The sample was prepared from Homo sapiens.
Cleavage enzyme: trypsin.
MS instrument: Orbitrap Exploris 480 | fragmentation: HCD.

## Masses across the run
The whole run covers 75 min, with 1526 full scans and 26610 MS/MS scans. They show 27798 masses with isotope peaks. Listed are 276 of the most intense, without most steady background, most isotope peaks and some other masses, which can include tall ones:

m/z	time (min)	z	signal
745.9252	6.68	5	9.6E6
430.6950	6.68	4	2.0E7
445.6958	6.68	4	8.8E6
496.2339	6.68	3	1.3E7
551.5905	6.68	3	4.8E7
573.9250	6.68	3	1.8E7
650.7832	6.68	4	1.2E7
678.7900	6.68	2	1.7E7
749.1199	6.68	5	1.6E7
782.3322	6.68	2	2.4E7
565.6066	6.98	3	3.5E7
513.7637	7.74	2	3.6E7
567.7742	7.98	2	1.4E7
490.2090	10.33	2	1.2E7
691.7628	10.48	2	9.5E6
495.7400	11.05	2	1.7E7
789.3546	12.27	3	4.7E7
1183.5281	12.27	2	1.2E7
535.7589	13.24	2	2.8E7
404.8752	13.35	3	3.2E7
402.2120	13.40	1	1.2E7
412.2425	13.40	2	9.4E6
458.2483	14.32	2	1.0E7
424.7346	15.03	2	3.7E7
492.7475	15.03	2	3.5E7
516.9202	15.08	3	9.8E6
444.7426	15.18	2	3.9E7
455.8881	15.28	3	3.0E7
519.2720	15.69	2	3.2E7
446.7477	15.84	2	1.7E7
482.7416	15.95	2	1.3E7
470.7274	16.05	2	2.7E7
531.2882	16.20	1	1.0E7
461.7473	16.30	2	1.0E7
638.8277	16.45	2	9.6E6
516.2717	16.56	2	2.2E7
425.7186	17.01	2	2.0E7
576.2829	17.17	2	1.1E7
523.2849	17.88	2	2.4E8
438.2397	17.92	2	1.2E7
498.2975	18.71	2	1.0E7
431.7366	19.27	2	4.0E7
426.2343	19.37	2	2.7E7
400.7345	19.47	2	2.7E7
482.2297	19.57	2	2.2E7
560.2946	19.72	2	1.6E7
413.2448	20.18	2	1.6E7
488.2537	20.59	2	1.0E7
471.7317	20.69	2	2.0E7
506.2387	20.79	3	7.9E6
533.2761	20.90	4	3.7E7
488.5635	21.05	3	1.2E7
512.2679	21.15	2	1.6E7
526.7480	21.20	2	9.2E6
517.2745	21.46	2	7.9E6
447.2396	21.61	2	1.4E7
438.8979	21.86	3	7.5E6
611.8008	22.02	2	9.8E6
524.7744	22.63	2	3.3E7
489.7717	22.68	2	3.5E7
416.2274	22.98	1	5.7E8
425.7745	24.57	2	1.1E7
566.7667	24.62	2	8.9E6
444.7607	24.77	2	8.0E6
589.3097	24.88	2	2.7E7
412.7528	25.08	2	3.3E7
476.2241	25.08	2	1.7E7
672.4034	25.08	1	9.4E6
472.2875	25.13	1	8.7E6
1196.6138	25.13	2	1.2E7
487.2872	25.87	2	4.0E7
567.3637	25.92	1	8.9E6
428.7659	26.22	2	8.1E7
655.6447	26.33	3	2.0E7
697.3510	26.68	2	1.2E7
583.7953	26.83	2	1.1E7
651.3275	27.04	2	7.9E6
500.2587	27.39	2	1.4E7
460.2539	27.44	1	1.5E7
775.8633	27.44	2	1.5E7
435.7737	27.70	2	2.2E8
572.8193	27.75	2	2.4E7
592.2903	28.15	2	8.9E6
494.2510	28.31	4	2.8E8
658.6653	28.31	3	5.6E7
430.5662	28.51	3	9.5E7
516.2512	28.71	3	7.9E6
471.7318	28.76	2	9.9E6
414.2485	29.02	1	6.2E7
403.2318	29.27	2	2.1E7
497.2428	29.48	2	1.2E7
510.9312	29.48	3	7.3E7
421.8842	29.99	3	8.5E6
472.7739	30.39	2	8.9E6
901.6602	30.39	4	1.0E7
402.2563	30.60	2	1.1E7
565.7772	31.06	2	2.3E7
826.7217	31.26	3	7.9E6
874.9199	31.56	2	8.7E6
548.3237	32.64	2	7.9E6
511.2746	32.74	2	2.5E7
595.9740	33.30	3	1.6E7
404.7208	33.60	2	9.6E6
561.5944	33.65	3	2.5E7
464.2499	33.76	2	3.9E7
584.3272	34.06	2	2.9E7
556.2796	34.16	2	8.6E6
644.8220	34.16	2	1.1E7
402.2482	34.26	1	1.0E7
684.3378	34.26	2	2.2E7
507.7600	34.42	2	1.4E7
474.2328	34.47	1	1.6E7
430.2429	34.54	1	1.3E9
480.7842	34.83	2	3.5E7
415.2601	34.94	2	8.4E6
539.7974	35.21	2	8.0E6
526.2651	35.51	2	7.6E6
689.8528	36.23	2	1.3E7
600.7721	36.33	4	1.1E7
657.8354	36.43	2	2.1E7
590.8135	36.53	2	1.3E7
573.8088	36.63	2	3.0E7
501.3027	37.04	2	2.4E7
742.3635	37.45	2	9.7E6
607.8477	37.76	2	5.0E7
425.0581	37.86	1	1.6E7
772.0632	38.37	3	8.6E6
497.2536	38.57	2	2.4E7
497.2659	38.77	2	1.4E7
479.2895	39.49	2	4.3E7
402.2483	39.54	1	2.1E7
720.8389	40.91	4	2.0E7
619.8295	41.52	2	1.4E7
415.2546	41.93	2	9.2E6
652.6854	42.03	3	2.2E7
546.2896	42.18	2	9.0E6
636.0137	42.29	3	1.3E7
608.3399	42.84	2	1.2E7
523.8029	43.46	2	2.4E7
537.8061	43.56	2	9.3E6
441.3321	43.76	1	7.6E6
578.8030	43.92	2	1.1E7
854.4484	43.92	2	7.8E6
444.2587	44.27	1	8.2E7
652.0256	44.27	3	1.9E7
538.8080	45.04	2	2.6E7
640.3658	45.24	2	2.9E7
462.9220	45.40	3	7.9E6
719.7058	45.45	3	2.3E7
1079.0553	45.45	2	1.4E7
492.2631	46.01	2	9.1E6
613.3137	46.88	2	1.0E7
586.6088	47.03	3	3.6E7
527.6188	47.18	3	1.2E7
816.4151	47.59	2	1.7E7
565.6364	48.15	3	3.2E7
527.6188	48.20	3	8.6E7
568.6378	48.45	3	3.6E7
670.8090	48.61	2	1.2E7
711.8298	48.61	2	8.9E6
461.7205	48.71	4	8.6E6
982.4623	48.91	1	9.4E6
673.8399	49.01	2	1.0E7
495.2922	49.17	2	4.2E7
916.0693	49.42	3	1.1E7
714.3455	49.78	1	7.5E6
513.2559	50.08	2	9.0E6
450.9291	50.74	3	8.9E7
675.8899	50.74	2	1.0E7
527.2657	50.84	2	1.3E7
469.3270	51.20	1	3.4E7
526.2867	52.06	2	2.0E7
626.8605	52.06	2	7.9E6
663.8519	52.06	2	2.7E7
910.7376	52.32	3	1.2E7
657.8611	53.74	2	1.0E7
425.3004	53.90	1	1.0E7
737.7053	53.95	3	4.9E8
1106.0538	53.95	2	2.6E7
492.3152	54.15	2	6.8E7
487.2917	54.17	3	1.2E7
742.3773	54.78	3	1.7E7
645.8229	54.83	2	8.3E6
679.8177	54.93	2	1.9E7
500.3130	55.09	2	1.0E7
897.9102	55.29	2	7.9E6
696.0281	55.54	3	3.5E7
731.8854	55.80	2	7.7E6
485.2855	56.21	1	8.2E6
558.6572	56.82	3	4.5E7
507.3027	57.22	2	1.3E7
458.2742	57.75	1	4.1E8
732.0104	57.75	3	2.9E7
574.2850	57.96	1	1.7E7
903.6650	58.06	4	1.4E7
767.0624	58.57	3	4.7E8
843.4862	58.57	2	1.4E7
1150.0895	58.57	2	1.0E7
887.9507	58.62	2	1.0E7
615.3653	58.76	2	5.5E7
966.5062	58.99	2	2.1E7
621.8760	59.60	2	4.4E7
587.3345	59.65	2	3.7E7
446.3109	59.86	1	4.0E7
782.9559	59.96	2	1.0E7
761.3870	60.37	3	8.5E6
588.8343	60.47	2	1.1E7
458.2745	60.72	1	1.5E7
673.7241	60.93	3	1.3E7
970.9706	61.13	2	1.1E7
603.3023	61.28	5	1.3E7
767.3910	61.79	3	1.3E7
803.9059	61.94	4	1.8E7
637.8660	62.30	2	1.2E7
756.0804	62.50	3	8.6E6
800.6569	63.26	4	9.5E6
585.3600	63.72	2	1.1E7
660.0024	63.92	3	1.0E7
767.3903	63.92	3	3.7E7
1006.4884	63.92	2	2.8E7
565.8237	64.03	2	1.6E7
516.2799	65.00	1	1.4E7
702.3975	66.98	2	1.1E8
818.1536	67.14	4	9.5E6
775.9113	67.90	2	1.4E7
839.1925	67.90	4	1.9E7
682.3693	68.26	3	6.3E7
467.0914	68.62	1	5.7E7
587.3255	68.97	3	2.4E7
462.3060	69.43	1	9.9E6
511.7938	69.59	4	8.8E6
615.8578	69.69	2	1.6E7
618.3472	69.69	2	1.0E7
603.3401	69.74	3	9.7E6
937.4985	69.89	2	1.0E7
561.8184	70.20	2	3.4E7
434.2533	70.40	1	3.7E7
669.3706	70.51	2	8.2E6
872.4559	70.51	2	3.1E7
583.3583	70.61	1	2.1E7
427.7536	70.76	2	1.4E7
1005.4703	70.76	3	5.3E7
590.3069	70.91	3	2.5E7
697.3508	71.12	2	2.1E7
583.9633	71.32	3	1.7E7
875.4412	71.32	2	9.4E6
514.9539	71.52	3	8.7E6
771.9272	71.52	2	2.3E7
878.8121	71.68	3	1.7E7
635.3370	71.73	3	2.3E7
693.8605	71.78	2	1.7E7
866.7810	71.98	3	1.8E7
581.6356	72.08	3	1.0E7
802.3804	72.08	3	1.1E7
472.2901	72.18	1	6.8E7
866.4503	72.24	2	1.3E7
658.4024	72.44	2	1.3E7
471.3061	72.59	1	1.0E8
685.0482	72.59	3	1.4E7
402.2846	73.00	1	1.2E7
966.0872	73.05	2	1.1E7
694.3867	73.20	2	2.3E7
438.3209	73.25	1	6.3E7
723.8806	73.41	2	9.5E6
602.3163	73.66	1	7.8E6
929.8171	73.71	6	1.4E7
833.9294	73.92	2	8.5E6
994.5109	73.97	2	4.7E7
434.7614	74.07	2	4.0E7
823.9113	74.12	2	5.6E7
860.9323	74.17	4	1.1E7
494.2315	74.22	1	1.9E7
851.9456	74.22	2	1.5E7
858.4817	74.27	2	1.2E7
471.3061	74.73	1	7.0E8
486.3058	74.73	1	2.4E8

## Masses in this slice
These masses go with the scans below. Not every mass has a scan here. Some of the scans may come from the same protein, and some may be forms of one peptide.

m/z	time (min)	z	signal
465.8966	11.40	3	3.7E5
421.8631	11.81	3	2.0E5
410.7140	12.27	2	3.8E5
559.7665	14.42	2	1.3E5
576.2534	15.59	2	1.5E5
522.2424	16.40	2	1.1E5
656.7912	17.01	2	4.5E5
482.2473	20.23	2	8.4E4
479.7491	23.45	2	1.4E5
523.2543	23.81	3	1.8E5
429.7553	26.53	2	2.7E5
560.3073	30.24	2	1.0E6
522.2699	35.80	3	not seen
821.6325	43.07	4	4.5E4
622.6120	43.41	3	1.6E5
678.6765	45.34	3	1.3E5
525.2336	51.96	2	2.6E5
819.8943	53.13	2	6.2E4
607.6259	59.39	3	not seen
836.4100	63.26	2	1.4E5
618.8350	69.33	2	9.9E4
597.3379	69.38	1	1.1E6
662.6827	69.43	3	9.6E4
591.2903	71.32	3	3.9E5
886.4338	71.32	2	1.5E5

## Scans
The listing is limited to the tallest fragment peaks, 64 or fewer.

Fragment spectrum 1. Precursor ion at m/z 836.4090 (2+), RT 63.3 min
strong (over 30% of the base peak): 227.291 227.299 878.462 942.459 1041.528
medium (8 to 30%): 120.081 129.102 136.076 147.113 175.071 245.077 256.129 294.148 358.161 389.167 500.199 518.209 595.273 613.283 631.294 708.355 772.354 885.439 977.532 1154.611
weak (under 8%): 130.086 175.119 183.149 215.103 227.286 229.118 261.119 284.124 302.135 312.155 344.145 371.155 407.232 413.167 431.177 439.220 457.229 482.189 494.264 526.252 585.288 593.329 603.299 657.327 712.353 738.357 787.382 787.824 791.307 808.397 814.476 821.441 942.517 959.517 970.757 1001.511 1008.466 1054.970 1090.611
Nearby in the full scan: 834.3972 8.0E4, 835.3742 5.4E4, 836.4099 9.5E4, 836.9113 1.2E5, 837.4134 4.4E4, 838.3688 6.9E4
Putative peptide: SSVDELVGIDYSLM[Oxidation]K (secure, 99%)
From: Phospholipid transfer protein (PLTP, P55058)
Marked peaks:
- 129.10: y1-18
- 130.09: y1-17
- 136.08: immonium Y
- 147.11: y1
- 175.07: b2
- 215.10: VD internal
- 229.12: ID internal
- 245.08: DE internal
- 256.13: b3-18
- 284.12: SVD-18 internal
- 294.15: y2
- 302.14: SVD internal
- 344.15: VDE internal
- 358.16: DEL internal
- 371.16: b4-18
- 389.17: b4
- 407.23: y3
- 431.18: SVDE internal
- 457.23: VDEL internal
- 494.26: y4
- 500.20: b5-18
- 518.21: b5
- 593.33: y5-64
- 603.30: a6
- 613.28: b6-18
- 631.29: b6
- 657.33: y5
- 708.36: y6-64
- 712.35: b7-18
- 772.35: y6
- 787.38: b8
- 821.44: y7-64
- 878.46: y8-64
- 885.44: y7
- 942.46: y8
- 977.53: y9-64
- 1041.53: y9
- 1090.61: y10-64
- 1154.61: y10

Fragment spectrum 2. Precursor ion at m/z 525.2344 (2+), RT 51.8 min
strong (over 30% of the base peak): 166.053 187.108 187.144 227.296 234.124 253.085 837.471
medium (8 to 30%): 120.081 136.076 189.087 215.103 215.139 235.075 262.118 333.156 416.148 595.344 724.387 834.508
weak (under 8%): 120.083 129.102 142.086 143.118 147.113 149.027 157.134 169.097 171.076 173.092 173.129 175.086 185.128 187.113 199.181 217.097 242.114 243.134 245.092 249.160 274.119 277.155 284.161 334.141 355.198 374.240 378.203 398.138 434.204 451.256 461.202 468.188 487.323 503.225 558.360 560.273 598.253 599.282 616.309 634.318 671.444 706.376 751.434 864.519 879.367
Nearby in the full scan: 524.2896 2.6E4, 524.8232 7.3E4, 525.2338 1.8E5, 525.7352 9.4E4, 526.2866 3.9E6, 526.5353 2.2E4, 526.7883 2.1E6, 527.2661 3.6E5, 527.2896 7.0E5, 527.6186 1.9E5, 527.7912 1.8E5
Putative peptide: NFATSLYSM[Oxidation] (secure, 99%)
From: Annexin A5 (ANXA5, P08758)
Marked peaks:
- 120.08: immonium F
- 136.08: immonium Y
- 166.05: y1
- 189.09: y2-64
- 234.12: a2
- 235.08: y2-18
- 245.09: b2-17
- 253.09: y2
- 262.12: b2
- 333.16: b3
- 398.14: y3-18
- 416.15: y3
- 434.20: b4
- 503.23: b5-18
- 598.25: y5-18
- 616.31: b6-18
- 634.32: b6

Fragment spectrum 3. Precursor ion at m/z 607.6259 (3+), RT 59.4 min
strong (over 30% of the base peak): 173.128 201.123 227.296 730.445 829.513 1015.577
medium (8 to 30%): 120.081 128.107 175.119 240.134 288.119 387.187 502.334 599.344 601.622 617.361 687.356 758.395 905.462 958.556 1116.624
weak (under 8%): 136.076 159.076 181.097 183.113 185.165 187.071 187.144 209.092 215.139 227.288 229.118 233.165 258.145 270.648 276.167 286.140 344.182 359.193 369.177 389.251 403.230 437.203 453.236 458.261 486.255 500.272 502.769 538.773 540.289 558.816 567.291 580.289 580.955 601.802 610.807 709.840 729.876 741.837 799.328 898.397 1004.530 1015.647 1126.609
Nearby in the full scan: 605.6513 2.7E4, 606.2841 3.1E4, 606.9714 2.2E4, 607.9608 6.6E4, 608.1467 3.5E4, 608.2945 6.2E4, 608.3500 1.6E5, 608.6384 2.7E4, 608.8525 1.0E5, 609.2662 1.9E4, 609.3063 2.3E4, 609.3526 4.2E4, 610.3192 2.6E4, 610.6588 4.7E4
Putative peptide: QPLDM[Oxidation]SEVFAFHLDR (secure, 99%)
From: Golgi-associated kinase 1B (GASK1B, Q6UWH4)
Marked peaks:
- 120.08: immonium F
- 175.12: y1
- 209.09: b2-17
- 270.65: y4^2+
- 344.18: y5^2+
- 403.23: y3
- 437.20: b4-17
- 453.24: y7^2+
- 502.77: y8^2+
- 540.29: y4
- 567.29: y9^2+
- 601.62: p-18^3+
- 601.80: y10-18^2+
- 610.81: y10^2+
- 687.36: y5
- 709.84: y12-64^2+
- 741.84: y12^2+
- 758.40: y6
- 799.33: b7-18
- 898.40: b8-18
- 905.46: y7
- 1004.53: y8
Probably mixed in: VTGEVLDILTR [z=2] - b2 201.12, b3 258.15, y2 276.17, b4 387.19, y3 389.25, b5 486.26, y4 502.33, b6 599.34, y5 617.36, y6 730.45, y7 829.51, y8 958.56, y9 1015.58, y10 1116.62

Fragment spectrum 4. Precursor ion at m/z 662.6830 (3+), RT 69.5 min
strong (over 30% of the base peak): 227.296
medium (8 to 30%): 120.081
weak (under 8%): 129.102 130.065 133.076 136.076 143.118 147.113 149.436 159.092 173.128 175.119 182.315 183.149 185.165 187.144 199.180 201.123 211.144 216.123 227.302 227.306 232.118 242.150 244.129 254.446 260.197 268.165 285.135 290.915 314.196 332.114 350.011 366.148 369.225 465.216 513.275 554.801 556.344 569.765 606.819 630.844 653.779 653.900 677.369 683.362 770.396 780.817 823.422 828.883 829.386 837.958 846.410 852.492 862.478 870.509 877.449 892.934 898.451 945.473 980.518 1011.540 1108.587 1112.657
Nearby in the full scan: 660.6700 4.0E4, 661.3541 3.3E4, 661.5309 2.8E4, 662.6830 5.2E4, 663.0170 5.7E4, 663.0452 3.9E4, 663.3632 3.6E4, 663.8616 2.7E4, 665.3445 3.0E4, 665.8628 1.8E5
Putative peptide: FAM[Oxidation]VVIAEPLQSWQPPR at M+1 (secure, 99%)
From: Plexin-B2 (PLXNB2, O15031)
Marked peaks:
- 120.08: immonium F
- 159.09: immonium W
- 175.12: y1
- 366.15: b3
- 369.23: y3
- 465.22: b4
- 554.80: y9^2+
- 677.37: b6
- 683.36: y5
- 770.40: y6
- 877.45: b8
- 898.45: y7
- 1011.54: y8
- 1108.59: y9

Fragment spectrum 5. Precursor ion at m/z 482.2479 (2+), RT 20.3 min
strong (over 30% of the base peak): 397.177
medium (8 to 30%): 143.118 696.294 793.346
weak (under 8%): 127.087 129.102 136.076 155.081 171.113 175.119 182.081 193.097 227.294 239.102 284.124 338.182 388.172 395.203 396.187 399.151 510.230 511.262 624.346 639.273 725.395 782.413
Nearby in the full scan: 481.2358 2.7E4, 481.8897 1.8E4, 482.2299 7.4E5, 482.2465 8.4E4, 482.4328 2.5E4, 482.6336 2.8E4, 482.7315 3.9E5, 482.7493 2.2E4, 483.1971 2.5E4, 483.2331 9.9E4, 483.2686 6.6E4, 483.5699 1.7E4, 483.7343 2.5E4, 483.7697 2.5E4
Putative peptide: ARPGEITGY (favoured, 80%)
From: Myeloid-associated differentiation marker (MYADM, Q96S97), if the peptide is right
Marked peaks:
- 136.08: immonium Y
- 182.08: y1
- 239.10: y2
- 511.26: b5
- 624.35: b6
- 725.40: b7
- 782.41: b8

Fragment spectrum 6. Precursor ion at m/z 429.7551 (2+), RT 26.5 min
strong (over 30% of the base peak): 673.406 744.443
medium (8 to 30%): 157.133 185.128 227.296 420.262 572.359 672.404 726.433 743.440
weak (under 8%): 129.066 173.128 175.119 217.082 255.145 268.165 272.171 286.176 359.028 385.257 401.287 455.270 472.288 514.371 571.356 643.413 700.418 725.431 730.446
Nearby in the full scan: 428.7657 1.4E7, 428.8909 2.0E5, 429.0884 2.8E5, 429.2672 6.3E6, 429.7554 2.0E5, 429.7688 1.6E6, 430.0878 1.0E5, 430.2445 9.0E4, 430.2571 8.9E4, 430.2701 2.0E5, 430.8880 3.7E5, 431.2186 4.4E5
Putative peptide: GASEIILR (probable, 90%)
From: Plasma membrane calcium-transporting ATPase 4 (ATP2B4, P23634)
Marked peaks:
- 129.07: b2
- 175.12: y1
- 401.29: y3
- 514.37: y4
- 643.41: y5
- 730.45: y6

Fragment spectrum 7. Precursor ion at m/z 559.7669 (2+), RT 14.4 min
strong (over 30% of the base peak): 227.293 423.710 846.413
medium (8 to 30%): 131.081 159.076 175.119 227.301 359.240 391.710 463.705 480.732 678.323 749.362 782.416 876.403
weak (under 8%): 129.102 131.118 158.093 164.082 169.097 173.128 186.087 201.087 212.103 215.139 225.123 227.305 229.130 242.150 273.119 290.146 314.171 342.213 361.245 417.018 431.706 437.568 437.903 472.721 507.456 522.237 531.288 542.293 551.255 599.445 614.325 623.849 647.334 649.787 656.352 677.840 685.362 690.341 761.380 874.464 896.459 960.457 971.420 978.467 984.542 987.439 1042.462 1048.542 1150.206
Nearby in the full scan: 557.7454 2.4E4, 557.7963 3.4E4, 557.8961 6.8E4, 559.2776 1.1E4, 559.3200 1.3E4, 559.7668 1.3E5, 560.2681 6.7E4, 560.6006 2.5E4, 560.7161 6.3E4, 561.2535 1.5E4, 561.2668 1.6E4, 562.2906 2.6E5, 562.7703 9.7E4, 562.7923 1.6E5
Putative peptide: SANPAM[Oxidation]QLDR (secure, 99%)
From: Peflin (PEF1, Q9UBV8)
Marked peaks:
- 131.08: a2
- 158.09: y1-17
- 159.08: b2
- 169.10: PA internal
- 175.12: y1
- 186.09: AN internal
- 212.10: NP internal
- 242.15: QL internal
- 273.12: b3
- 290.15: y2
- 391.71: y7-64^2+
- 423.71: y7^2+
- 480.73: y8^2+
- 531.29: y4
- 551.26: p-17^2+
- 614.33: y5-64
- 678.32: y5
- 685.36: y6-64
- 749.36: y6
- 782.42: y7-64
- 846.41: y7
- 896.46: y8-64
- 960.46: y8

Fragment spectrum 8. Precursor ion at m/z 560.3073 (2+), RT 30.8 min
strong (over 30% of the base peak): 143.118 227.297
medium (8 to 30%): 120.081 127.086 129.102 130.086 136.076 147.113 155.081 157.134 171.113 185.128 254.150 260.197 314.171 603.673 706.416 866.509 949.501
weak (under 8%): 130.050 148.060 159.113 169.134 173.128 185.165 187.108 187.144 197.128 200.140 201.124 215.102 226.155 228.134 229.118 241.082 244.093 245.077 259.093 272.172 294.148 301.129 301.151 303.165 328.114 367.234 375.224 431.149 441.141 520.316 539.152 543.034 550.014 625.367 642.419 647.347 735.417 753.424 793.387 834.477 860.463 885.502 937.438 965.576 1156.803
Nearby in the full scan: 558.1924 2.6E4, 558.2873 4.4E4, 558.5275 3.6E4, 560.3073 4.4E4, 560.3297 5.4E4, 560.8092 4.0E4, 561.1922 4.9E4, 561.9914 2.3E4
Putative peptide: AVDQSVLLM[Oxidation]K (secure, 99%)
From: Alpha-2-macroglobulin (A2M, P01023) (or a close relative)
Marked peaks:
- 129.10: y1-18
- 130.09: y1-17
- 143.12: a2
- 147.11: y1
- 171.11: b2
- 294.15: y2
- 520.32: y4
- 642.42: y6-64
- 706.42: y6
- 834.48: y7
- 885.50: y8-64
- 949.50: y8

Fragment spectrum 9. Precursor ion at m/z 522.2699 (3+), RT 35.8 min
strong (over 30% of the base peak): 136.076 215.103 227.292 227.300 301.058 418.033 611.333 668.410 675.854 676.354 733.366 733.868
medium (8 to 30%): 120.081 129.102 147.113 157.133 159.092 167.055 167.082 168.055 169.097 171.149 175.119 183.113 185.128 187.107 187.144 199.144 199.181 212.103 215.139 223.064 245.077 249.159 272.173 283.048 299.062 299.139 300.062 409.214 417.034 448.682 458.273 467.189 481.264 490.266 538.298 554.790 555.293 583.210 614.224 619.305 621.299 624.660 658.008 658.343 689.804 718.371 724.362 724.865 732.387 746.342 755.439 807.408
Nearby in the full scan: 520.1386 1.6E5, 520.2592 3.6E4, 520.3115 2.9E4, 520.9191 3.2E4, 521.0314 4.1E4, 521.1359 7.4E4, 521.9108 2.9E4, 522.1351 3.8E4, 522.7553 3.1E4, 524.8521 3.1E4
Putative peptide: VDELESHSPLSVPR (secure, 99%)
From: Phosphatidylinositol-3-phosphatase SAC1 (SACM1L, Q9NTJ5)
Marked peaks:
- 175.12: y1
- 187.11: a2
- 215.10: b2
- 272.17: y2
- 458.27: y4
- 481.26: y9-18^2+
- 490.27: y9^2+
- 554.79: y10^2+
- 555.29: y10^2+ isotope
- 611.33: y11^2+
- 668.41: y6
- 675.85: y12^2+
- 676.35: y12^2+ isotope
- 724.36: y13-18^2+
- 724.87: y13-18^2+ isotope
- 733.37: y13^2+
- 733.87: y13^2+ isotope
- 755.44: y7

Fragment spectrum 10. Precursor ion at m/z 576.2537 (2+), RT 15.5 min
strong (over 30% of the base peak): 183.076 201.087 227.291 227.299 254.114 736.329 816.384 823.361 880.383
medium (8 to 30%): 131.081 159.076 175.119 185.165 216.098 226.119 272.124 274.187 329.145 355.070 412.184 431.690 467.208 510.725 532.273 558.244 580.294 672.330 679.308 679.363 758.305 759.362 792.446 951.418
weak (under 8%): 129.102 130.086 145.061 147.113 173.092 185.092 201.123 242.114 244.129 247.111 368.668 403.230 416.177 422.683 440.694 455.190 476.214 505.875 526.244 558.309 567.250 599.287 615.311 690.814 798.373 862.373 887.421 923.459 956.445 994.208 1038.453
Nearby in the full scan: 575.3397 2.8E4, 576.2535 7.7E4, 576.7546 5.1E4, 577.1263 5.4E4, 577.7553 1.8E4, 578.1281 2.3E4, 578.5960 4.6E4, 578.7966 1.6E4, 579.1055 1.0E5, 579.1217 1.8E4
Putative peptide: [Acetyl]-ASAGSGM[Oxidation]EEVR (secure, 99%)
From: Transmembrane protein 47 (TMEM47, Q9BQJ4)
Marked peaks:
- 131.08: SA-28 internal
- 145.06: GS internal
- 159.08: SA internal
- 173.09: a2
- 175.12: y1
- 183.08: b2-18
- 201.09: b2
- 216.10: SAG internal
- 244.13: a3
- 254.11: b3-18
- 272.12: b3
- 274.19: y2
- 329.15: b4
- 368.67: y6^2+
- 403.23: y3
- 412.18: y7^2+
- 416.18: b5
- 431.69: y8-18^2+
- 440.69: y8^2+
- 455.19: b6-18
- 467.21: y9-18^2+
- 476.21: y9^2+
- 510.73: y10-18^2+
- 532.27: y4
- 567.25: p-18^2+
- 615.31: y5-64
- 672.33: y6-64
- 679.31: y5
- 736.33: y6
- 759.36: y7-64
- 816.38: y8-64
- 823.36: y7
- 862.37: y8-18
- 880.38: y8
- 887.42: y9-64
- 951.42: y9
- 1038.45: y10

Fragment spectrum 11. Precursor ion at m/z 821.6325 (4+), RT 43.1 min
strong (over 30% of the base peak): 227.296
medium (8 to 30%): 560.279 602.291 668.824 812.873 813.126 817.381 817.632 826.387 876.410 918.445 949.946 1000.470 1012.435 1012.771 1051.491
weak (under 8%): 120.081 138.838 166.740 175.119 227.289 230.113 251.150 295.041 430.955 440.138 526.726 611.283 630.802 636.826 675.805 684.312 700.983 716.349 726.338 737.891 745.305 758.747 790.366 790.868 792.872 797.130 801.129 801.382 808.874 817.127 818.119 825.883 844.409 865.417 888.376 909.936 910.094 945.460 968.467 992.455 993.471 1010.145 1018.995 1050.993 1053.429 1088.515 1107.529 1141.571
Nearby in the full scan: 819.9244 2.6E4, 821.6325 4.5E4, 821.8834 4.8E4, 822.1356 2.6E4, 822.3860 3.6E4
Putative peptide: QEEGLHAGTM[Oxidation]LTTFTAQDPDRYM[Oxidation]QQNIR (probable, 90%)
From: Cadherin-2 (CDH2, P19022)
Marked peaks:
- 120.08: immonium F
- 175.12: y1
- 230.11: a2
- 526.73: b10-18^2+
- 636.83: y10-64^2+
- 668.82: y10^2+
- 684.31: b13-18^2+
- 726.34: y11^2+
- 790.37: y12^2+
- 790.87: y12^2+ isotope
- 808.87: b15-17^2+
- 817.13: p-18^4+
- 817.38: b15^2+
- 825.88: y13^2+
- 826.39: y13^2+ isotope
- 844.41: y14-64^2+
- 876.41: y14^2+
- 949.95: y15^2+
- 968.47: y7
- 1000.47: y16^2+
- 1019.00: y17-64^2+
- 1050.99: y17^2+
- 1051.49: y17^2+ isotope
- 1053.43: b10-17
- 1107.53: y18^2+

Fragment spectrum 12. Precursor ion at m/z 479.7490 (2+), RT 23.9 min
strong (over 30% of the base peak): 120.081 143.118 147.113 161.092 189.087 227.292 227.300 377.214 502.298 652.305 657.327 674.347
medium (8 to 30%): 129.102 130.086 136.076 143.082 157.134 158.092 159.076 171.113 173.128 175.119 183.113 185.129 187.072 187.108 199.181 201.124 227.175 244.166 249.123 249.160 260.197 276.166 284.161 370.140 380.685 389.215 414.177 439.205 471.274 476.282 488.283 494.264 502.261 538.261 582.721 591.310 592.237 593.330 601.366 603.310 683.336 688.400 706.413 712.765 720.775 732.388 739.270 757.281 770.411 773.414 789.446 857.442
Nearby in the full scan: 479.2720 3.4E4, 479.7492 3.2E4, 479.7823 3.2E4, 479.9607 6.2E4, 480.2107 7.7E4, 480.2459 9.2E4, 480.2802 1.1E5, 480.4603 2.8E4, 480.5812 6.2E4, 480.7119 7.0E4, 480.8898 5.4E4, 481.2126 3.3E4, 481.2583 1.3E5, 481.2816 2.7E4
Putative peptide: TSLYSM[Oxidation]IK (secure, 99%)
From: Annexin A5 (ANXA5, P08758)
Marked peaks:
- 129.10: y1-18
- 130.09: y1-17
- 136.08: immonium Y
- 147.11: y1
- 161.09: a2
- 189.09: b2
- 260.20: y2
- 284.16: b3-18
- 494.26: y4
- 593.33: y5-64
- 657.33: y5
- 706.41: y6-64
- 770.41: y6
- 857.44: y7

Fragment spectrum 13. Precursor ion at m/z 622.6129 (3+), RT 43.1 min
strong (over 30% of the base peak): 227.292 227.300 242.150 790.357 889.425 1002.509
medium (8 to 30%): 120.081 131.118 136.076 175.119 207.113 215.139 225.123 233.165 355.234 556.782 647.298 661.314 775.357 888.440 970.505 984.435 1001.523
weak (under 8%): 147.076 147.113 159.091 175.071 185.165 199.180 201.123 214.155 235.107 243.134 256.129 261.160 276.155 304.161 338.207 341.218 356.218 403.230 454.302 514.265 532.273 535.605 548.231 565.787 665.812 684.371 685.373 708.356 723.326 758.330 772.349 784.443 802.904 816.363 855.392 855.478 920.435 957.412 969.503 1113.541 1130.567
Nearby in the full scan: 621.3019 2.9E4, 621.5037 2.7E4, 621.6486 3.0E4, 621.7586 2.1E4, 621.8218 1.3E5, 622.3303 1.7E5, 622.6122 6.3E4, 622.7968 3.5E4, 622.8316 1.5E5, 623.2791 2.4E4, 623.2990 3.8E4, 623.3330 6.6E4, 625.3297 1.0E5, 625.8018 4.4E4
Putative peptide: AYWDIM[Oxidation]ISNHQNSN[Deamidated]R (outside chance, 10%); AYWDIM[Oxidation]ISN[Deamidated]HQNSNR (outside chance, 10%); AYWDIM[Oxidation]ISNHQN[Deamidated]SNR (outside chance, 10%)
From: Serum amyloid A-4 protein (SAA4, P35542), if the peptide is right
Marked peaks, taking the likeliest candidate:
- 136.08: immonium Y
- 159.09: immonium W
- 175.12: y1
- 207.11: a2
- 235.11: b2
- 665.81: y11^2+
- 723.33: y12^2+
- 816.36: y13^2+
- 957.41: y8

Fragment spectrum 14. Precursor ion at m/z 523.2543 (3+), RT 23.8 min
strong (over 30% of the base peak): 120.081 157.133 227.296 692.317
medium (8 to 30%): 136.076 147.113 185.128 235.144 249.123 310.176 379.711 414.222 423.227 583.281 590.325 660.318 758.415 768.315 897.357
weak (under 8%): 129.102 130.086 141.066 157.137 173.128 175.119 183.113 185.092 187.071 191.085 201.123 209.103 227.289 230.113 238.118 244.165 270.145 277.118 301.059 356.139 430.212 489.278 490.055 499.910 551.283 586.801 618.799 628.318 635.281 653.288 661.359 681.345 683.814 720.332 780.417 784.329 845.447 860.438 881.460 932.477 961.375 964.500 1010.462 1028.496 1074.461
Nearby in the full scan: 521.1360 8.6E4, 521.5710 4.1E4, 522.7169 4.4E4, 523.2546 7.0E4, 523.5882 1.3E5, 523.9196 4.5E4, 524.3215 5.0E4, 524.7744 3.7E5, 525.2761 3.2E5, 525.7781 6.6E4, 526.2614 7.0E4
Putative peptide: AIM[Oxidation]AHM[Oxidation]TVEEIYK (secure, 99%)
From: Flotillin-1 (FLOT1, O75955)
Marked peaks:
- 129.10: y1-18
- 130.09: y1-17
- 136.08: immonium Y
- 147.11: y1
- 157.13: a2
- 185.13: b2
- 310.18: y2
- 356.14: M[Oxidation]AH internal
- 551.28: y9-64^2+
- 583.28: y9^2+
- 586.80: y10-64^2+
- 618.80: y10^2+
- 660.32: y11-64^2+
- 681.35: y5
- 692.32: y11^2+
- 780.42: y6
- 881.46: y7
- 964.50: y8-64
- 1028.50: y8
Probably mixed in: LSSPATLNSR [z=2] - y1 175.12, b2 201.12, y4 489.28, y5 590.33, y6 661.36, y7 758.42, y8 845.45, y9 932.48

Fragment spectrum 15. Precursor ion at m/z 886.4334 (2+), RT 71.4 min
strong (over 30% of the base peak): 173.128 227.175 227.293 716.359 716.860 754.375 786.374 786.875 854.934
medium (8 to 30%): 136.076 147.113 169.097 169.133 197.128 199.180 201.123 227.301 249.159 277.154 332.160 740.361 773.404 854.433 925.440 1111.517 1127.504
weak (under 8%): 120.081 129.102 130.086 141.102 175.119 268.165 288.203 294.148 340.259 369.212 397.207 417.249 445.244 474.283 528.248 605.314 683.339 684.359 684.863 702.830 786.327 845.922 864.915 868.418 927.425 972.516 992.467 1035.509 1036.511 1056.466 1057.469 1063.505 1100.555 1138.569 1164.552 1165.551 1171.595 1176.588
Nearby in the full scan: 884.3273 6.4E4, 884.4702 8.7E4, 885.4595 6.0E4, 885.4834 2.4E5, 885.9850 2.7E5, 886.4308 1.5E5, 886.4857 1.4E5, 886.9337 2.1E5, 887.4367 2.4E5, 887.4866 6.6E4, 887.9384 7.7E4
Putative peptide: SIPAYLAETLYYAM[Oxidation]K + a sodium ion in place of a proton (+21.982 Da) (site open) (probable, 90%)
From: Annexin A5 (ANXA5, P08758)
Marked peaks:
- 129.10: y1-18
- 130.09: y1-17
- 136.08: immonium Y
- 147.11: y1
- 173.13: a2
- 201.12: b2
- 294.15: y2
- 332.16: PAY internal
- 369.21: b4
- 445.24: IPAY internal
- 528.25: y4
- 754.38: y13-64^2+
- 786.37: y13^2+
- 786.88: y13^2+ isotope
- 854.43: p-64^2+
- 854.93: p-64^2+ isotope
- 992.47: y8-64
- 1056.47: y8
- 1057.47: y8 isotope
- 1063.51: y9-64
- 1127.50: y9
- 1176.59: y10-64

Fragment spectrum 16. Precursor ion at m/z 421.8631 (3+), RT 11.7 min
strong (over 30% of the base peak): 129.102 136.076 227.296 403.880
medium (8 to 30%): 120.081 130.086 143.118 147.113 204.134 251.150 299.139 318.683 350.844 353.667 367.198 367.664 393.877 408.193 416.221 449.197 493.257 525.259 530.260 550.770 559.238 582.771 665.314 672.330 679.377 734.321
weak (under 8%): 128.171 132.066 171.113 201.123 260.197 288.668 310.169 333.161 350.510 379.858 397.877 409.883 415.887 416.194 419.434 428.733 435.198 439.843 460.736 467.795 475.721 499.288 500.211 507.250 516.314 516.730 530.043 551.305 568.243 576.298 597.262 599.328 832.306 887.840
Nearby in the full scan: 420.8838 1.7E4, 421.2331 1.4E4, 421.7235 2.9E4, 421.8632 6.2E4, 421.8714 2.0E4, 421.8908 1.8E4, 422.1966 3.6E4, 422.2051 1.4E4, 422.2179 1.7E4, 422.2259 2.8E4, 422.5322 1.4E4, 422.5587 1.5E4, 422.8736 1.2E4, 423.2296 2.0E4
Putative peptide: [Acetyl]-GDERPHYYGK (secure, 99%)
From: Choline transporter-like protein 2 (SLC44A2, Q8IWA5)
Marked peaks:
- 129.10: y1-18
- 130.09: y1-17
- 136.08: immonium Y
- 147.11: y1
- 204.13: y2
- 299.14: b5^2+
- 350.51: y8^3+
- 367.20: y3
- 367.66: b6^2+
- 449.20: b7^2+
- 460.74: y7^2+
- 500.21: b4
- 525.26: y8^2+
- 530.26: y4
- 559.24: b9^2+
- 582.77: y9^2+
- 597.26: b5
- 734.32: b6

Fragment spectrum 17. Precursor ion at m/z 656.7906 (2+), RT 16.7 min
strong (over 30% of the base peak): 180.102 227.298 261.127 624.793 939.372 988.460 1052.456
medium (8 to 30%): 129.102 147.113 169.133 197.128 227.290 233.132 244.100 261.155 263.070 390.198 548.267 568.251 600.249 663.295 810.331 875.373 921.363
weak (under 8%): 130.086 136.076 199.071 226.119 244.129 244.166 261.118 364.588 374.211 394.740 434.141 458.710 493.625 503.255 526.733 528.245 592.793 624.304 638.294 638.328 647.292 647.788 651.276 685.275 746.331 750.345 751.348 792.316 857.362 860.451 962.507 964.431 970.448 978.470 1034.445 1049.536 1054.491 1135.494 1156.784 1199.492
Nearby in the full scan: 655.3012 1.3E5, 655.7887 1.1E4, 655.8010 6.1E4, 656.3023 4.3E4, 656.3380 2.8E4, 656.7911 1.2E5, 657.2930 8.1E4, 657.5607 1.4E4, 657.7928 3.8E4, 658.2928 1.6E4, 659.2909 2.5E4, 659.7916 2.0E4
Putative peptide: LM[Oxidation]IEM[Oxidation]DGTENK (secure, 99%)
From: Alpha-enolase (ENO1, P06733)
Marked peaks:
- 129.10: y1-18
- 130.09: y1-17
- 147.11: y1
- 197.13: b2-64
- 233.13: a2
- 244.13: y2-17
- 261.13: b2
- 261.16: y2
- 263.07: M[Oxidation]D internal
- 374.21: b3
- 390.20: y3
- 503.26: b4
- 526.73: y9^2+
- 548.27: y5
- 568.25: y10-64^2+
- 600.25: y10^2+
- 624.79: p-64^2+
- 647.79: p-18^2+
- 663.30: y6
- 746.33: y7-64
- 792.32: y7-18
- 810.33: y7
- 875.37: y8-64
- 921.36: y8-18
- 939.37: y8
- 988.46: y9-64
- 1034.45: y9-18
- 1052.46: y9
- 1135.49: y10-64
- 1199.49: y10

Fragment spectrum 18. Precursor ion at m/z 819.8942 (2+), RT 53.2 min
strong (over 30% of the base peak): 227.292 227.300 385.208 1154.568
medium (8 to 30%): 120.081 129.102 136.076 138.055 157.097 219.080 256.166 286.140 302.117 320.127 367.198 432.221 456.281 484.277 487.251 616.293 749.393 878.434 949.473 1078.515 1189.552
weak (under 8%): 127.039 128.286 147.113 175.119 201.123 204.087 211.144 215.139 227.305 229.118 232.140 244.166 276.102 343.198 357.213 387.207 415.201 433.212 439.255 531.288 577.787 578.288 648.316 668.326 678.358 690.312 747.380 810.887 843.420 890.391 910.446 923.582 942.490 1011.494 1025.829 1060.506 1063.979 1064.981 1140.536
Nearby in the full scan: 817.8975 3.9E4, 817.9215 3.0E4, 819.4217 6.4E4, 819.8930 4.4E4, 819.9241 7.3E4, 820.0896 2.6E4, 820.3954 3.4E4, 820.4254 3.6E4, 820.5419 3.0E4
Putative peptide: AM[Oxidation]TLQEAEAFVGAER (secure, 99%)
From: Plexin-B2 (PLXNB2, O15031)
Marked peaks:
- 120.08: immonium F
- 175.12: y1
- 219.08: b2
- 302.12: b3-18
- 320.13: b3
- 343.20: TLQ internal
- 415.20: b4-18
- 432.22: y4
- 433.21: b4
- 531.29: y5
- 678.36: y6
- 690.31: b6
- 749.39: y7
- 810.89: p-18^2+
- 878.43: y8
- 890.39: b8
- 949.47: y9
- 1060.51: y10-18
- 1078.52: y10
- 1189.55: b11-18

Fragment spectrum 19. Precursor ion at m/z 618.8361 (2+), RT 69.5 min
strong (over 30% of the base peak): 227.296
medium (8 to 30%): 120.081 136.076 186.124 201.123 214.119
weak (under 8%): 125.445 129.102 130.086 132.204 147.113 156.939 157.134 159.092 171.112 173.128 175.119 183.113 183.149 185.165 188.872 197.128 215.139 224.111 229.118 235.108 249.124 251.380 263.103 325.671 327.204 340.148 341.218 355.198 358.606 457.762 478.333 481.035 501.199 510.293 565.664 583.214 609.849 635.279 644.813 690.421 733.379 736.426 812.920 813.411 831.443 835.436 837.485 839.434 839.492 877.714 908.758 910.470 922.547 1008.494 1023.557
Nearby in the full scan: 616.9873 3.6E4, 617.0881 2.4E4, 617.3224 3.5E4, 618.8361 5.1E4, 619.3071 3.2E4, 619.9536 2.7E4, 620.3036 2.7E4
Putative peptide: NVIALLDGFM[Oxidation]K (probable, 90%)
From: Inactive heparanase-2 (HPSE2, Q8WWQ2)
Marked peaks:
- 120.08: immonium F
- 129.10: y1-18
- 130.09: y1-17
- 147.11: y1
- 186.12: a2
- 214.12: b2
- 327.20: b3
- 839.43: y7
- 910.47: y8
- 1023.56: y9

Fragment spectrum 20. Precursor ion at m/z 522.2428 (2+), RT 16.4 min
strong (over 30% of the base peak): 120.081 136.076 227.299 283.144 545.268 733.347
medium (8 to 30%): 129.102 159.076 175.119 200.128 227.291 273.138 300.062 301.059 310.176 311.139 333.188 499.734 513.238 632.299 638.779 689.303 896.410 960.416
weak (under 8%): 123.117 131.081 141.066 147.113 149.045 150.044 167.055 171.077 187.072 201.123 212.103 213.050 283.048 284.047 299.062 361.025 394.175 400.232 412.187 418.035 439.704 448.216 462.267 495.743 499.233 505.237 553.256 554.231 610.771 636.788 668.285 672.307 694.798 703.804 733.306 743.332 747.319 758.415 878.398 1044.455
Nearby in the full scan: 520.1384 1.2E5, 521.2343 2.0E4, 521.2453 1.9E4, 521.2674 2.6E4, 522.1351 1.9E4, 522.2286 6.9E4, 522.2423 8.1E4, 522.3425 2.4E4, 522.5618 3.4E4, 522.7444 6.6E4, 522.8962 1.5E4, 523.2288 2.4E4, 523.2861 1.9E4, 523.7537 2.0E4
Putative peptide: FYTSPDGTR (secure, 99%)
From: Fibrillin-1 (FBN1, P35555)
Marked peaks:
- 120.08: immonium F
- 131.08: GT-28 internal
- 136.08: immonium Y
- 141.07: GT-18 internal
- 159.08: GT internal
- 175.12: y1
- 273.14: y5^2+
- 283.14: a2
- 311.14: b2
- 333.19: y3
- 394.18: b3-18
- 412.19: b3
- 439.70: y8-18^2+
- 448.22: y4
- 513.24: p-18^2+
- 545.27: y5
- 632.30: y6
- 733.35: y7
- 878.40: y8-18
- 896.41: y8

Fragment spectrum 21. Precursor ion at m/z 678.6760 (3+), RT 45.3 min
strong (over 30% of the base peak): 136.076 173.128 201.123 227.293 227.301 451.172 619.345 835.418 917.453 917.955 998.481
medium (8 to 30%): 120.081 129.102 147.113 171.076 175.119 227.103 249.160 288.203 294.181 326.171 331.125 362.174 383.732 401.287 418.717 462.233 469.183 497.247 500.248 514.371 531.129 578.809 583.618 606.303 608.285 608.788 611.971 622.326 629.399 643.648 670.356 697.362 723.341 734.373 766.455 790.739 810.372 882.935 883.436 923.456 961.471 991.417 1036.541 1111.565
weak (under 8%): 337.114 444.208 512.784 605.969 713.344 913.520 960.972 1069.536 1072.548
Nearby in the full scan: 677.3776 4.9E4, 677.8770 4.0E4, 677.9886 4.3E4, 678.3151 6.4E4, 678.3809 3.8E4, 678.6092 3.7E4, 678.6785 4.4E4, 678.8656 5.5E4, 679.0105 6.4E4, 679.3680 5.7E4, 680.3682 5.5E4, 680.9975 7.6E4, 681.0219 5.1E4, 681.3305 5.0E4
Putative peptide: LSPQRDPEIYTDPEVFK (secure, 99%)
From: Prostacyclin synthase (PTGIS, Q16647)
Marked peaks:
- 120.08: immonium F
- 129.10: y1-18
- 136.08: immonium Y
- 147.11: y1
- 173.13: a2
- 201.12: b2
- 294.18: y2
- 326.17: PEV internal
- 462.23: b8^2+
- 497.25: PQRD internal
- 611.97: y15^3+
- 619.35: y5
- 697.36: b6
- 723.34: PQRDPE internal
- 734.37: y6
- 835.42: y7
- 917.45: y15^2+
- 917.96: y15^2+ isotope
- 923.46: b8
- 960.97: y16^2+
- 961.47: y16^2+ isotope
- 998.48: y8
- 1036.54: b9
- 1111.57: y9

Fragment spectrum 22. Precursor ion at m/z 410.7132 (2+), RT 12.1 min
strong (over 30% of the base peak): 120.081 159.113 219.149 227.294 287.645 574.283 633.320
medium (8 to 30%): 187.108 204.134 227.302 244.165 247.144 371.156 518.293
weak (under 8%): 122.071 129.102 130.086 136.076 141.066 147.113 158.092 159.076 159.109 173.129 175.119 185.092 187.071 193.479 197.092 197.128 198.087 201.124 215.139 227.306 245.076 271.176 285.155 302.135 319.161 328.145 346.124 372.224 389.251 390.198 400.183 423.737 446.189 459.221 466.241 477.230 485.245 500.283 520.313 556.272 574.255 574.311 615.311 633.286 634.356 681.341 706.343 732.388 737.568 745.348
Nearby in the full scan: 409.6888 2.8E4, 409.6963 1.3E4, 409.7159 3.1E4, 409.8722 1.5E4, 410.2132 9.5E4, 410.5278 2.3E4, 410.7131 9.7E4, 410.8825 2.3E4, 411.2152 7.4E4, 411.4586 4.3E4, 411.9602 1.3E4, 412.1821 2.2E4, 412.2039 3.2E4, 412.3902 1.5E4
Putative peptide: FVPSADGK (secure, 99%)
From: Fibrillin-1 (FBN1, P35555)
Marked peaks:
- 120.08: immonium F
- 129.10: y1-18
- 130.09: y1-17
- 147.11: y1
- 187.11: y2-17
- 204.13: y2
- 219.15: a2
- 247.14: b2
- 287.65: y6^2+
- 302.14: y3-17
- 319.16: y3
- 371.16: PSAD internal
- 390.20: y4
- 459.22: y5-18
- 477.23: y5
- 556.27: y6-18
- 574.28: y6

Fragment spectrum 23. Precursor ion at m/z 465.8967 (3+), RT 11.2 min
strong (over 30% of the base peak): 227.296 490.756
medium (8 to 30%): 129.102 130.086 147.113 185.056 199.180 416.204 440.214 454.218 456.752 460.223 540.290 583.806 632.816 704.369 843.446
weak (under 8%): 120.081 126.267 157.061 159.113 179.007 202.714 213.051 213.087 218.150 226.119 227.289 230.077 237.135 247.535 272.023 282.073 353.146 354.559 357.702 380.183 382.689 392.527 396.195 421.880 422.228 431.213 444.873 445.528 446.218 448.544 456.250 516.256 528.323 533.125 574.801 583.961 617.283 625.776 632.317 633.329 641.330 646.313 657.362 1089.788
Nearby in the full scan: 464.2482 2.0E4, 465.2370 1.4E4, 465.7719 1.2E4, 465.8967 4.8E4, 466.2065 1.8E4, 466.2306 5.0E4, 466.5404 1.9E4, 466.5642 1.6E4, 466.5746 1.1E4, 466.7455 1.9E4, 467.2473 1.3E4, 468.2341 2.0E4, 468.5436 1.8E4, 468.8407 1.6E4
Putative peptide: DNSVHWERPQK (secure, 99%)
From: Alpha-2-macroglobulin (A2M, P01023)
Marked peaks:
- 129.10: y1-18
- 130.09: y1-17
- 147.11: y1
- 213.05: b2-17
- 230.08: b2
- 422.23: y6^2+
- 460.22: p-17^3+
- 490.76: y7^2+
- 528.32: y4
- 540.29: y8^2+
- 574.80: y9-18^2+
- 583.81: y9^2+
- 632.32: y10-17^2+
- 657.36: y5
- 843.45: y6

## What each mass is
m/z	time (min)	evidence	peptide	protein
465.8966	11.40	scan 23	DNSVHWERPQK	A2M
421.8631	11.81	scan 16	[Acetyl]-GDERPHYYGK	SLC44A2
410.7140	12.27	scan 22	FVPSADGK	FBN1
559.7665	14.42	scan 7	SANPAM[Oxidation]QLDR	PEF1
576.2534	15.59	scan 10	[Acetyl]-ASAGSGM[Oxidation]EEVR	TMEM47
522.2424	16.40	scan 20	FYTSPDGTR	FBN1
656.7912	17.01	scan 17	LM[Oxidation]IEM[Oxidation]DGTENK	ENO1
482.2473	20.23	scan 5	ARPGEITGY (uncertain)	MYADM, if the peptide is right
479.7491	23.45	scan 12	TSLYSM[Oxidation]IK	ANXA5
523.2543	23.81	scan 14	AIM[Oxidation]AHM[Oxidation]TVEEIYK	FLOT1
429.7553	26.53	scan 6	GASEIILR	ATP2B4
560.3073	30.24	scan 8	AVDQSVLLM[Oxidation]K	A2M (or a close relative)
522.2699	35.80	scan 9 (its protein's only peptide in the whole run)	VDELESHSPLSVPR	SACM1L (rests on one peptide)
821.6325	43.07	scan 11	QEEGLHAGTM[Oxidation]LTTFTAQDPDRYM[Oxidation]QQNIR	CDH2
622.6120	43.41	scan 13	AYWDIM[Oxidation]ISNHQNSN[Deamidated]R (only a guess)	SAA4, if the peptide is right
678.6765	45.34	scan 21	LSPQRDPEIYTDPEVFK	PTGIS
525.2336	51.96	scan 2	NFATSLYSM[Oxidation]	ANXA5
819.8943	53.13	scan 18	AM[Oxidation]TLQEAEAFVGAER	PLXNB2
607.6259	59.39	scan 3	QPLDM[Oxidation]SEVFAFHLDR	GASK1B
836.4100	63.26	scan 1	SSVDELVGIDYSLM[Oxidation]K	PLTP
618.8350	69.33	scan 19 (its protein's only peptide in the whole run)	NVIALLDGFM[Oxidation]K	HPSE2 (rests on one peptide)
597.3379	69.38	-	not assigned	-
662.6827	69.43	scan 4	FAM[Oxidation]VVIAEPLQSWQPPR at M+1	PLXNB2
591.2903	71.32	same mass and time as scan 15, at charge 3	SIPAYLAETLYYAM[Oxidation]K and a sodium ion in place of a proton (+21.982 Da), position not fixed by the fragments	ANXA5
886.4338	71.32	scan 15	SIPAYLAETLYYAM[Oxidation]K with a sodium ion in place of a proton (+21.982 Da) (unlocalised)	ANXA5

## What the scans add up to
- Scans 2, 12 and 15: 3 peptides of Annexin A5 (ANXA5, P08758). These scans cover residues 246-260 and 291-301 of its 320 residues.
- Scans 4 and 18: 2 peptides of Plexin-B2 (PLXNB2, O15031). These scans cover residues 1014-1030 and 1122-1136 of its 1838 residues.
- Scans 8 and 23: 2 peptides of Alpha-2-macroglobulin (A2M, P01023). These scans cover residues 599-608 and 1178-1188 of its 1474 residues. 1 of the peptides could also come from a close relative.
- Scans 20 and 22: 2 peptides of Fibrillin-1 (FBN1, P35555). These scans cover residues 319-327 and 1435-1442 of its 2871 residues.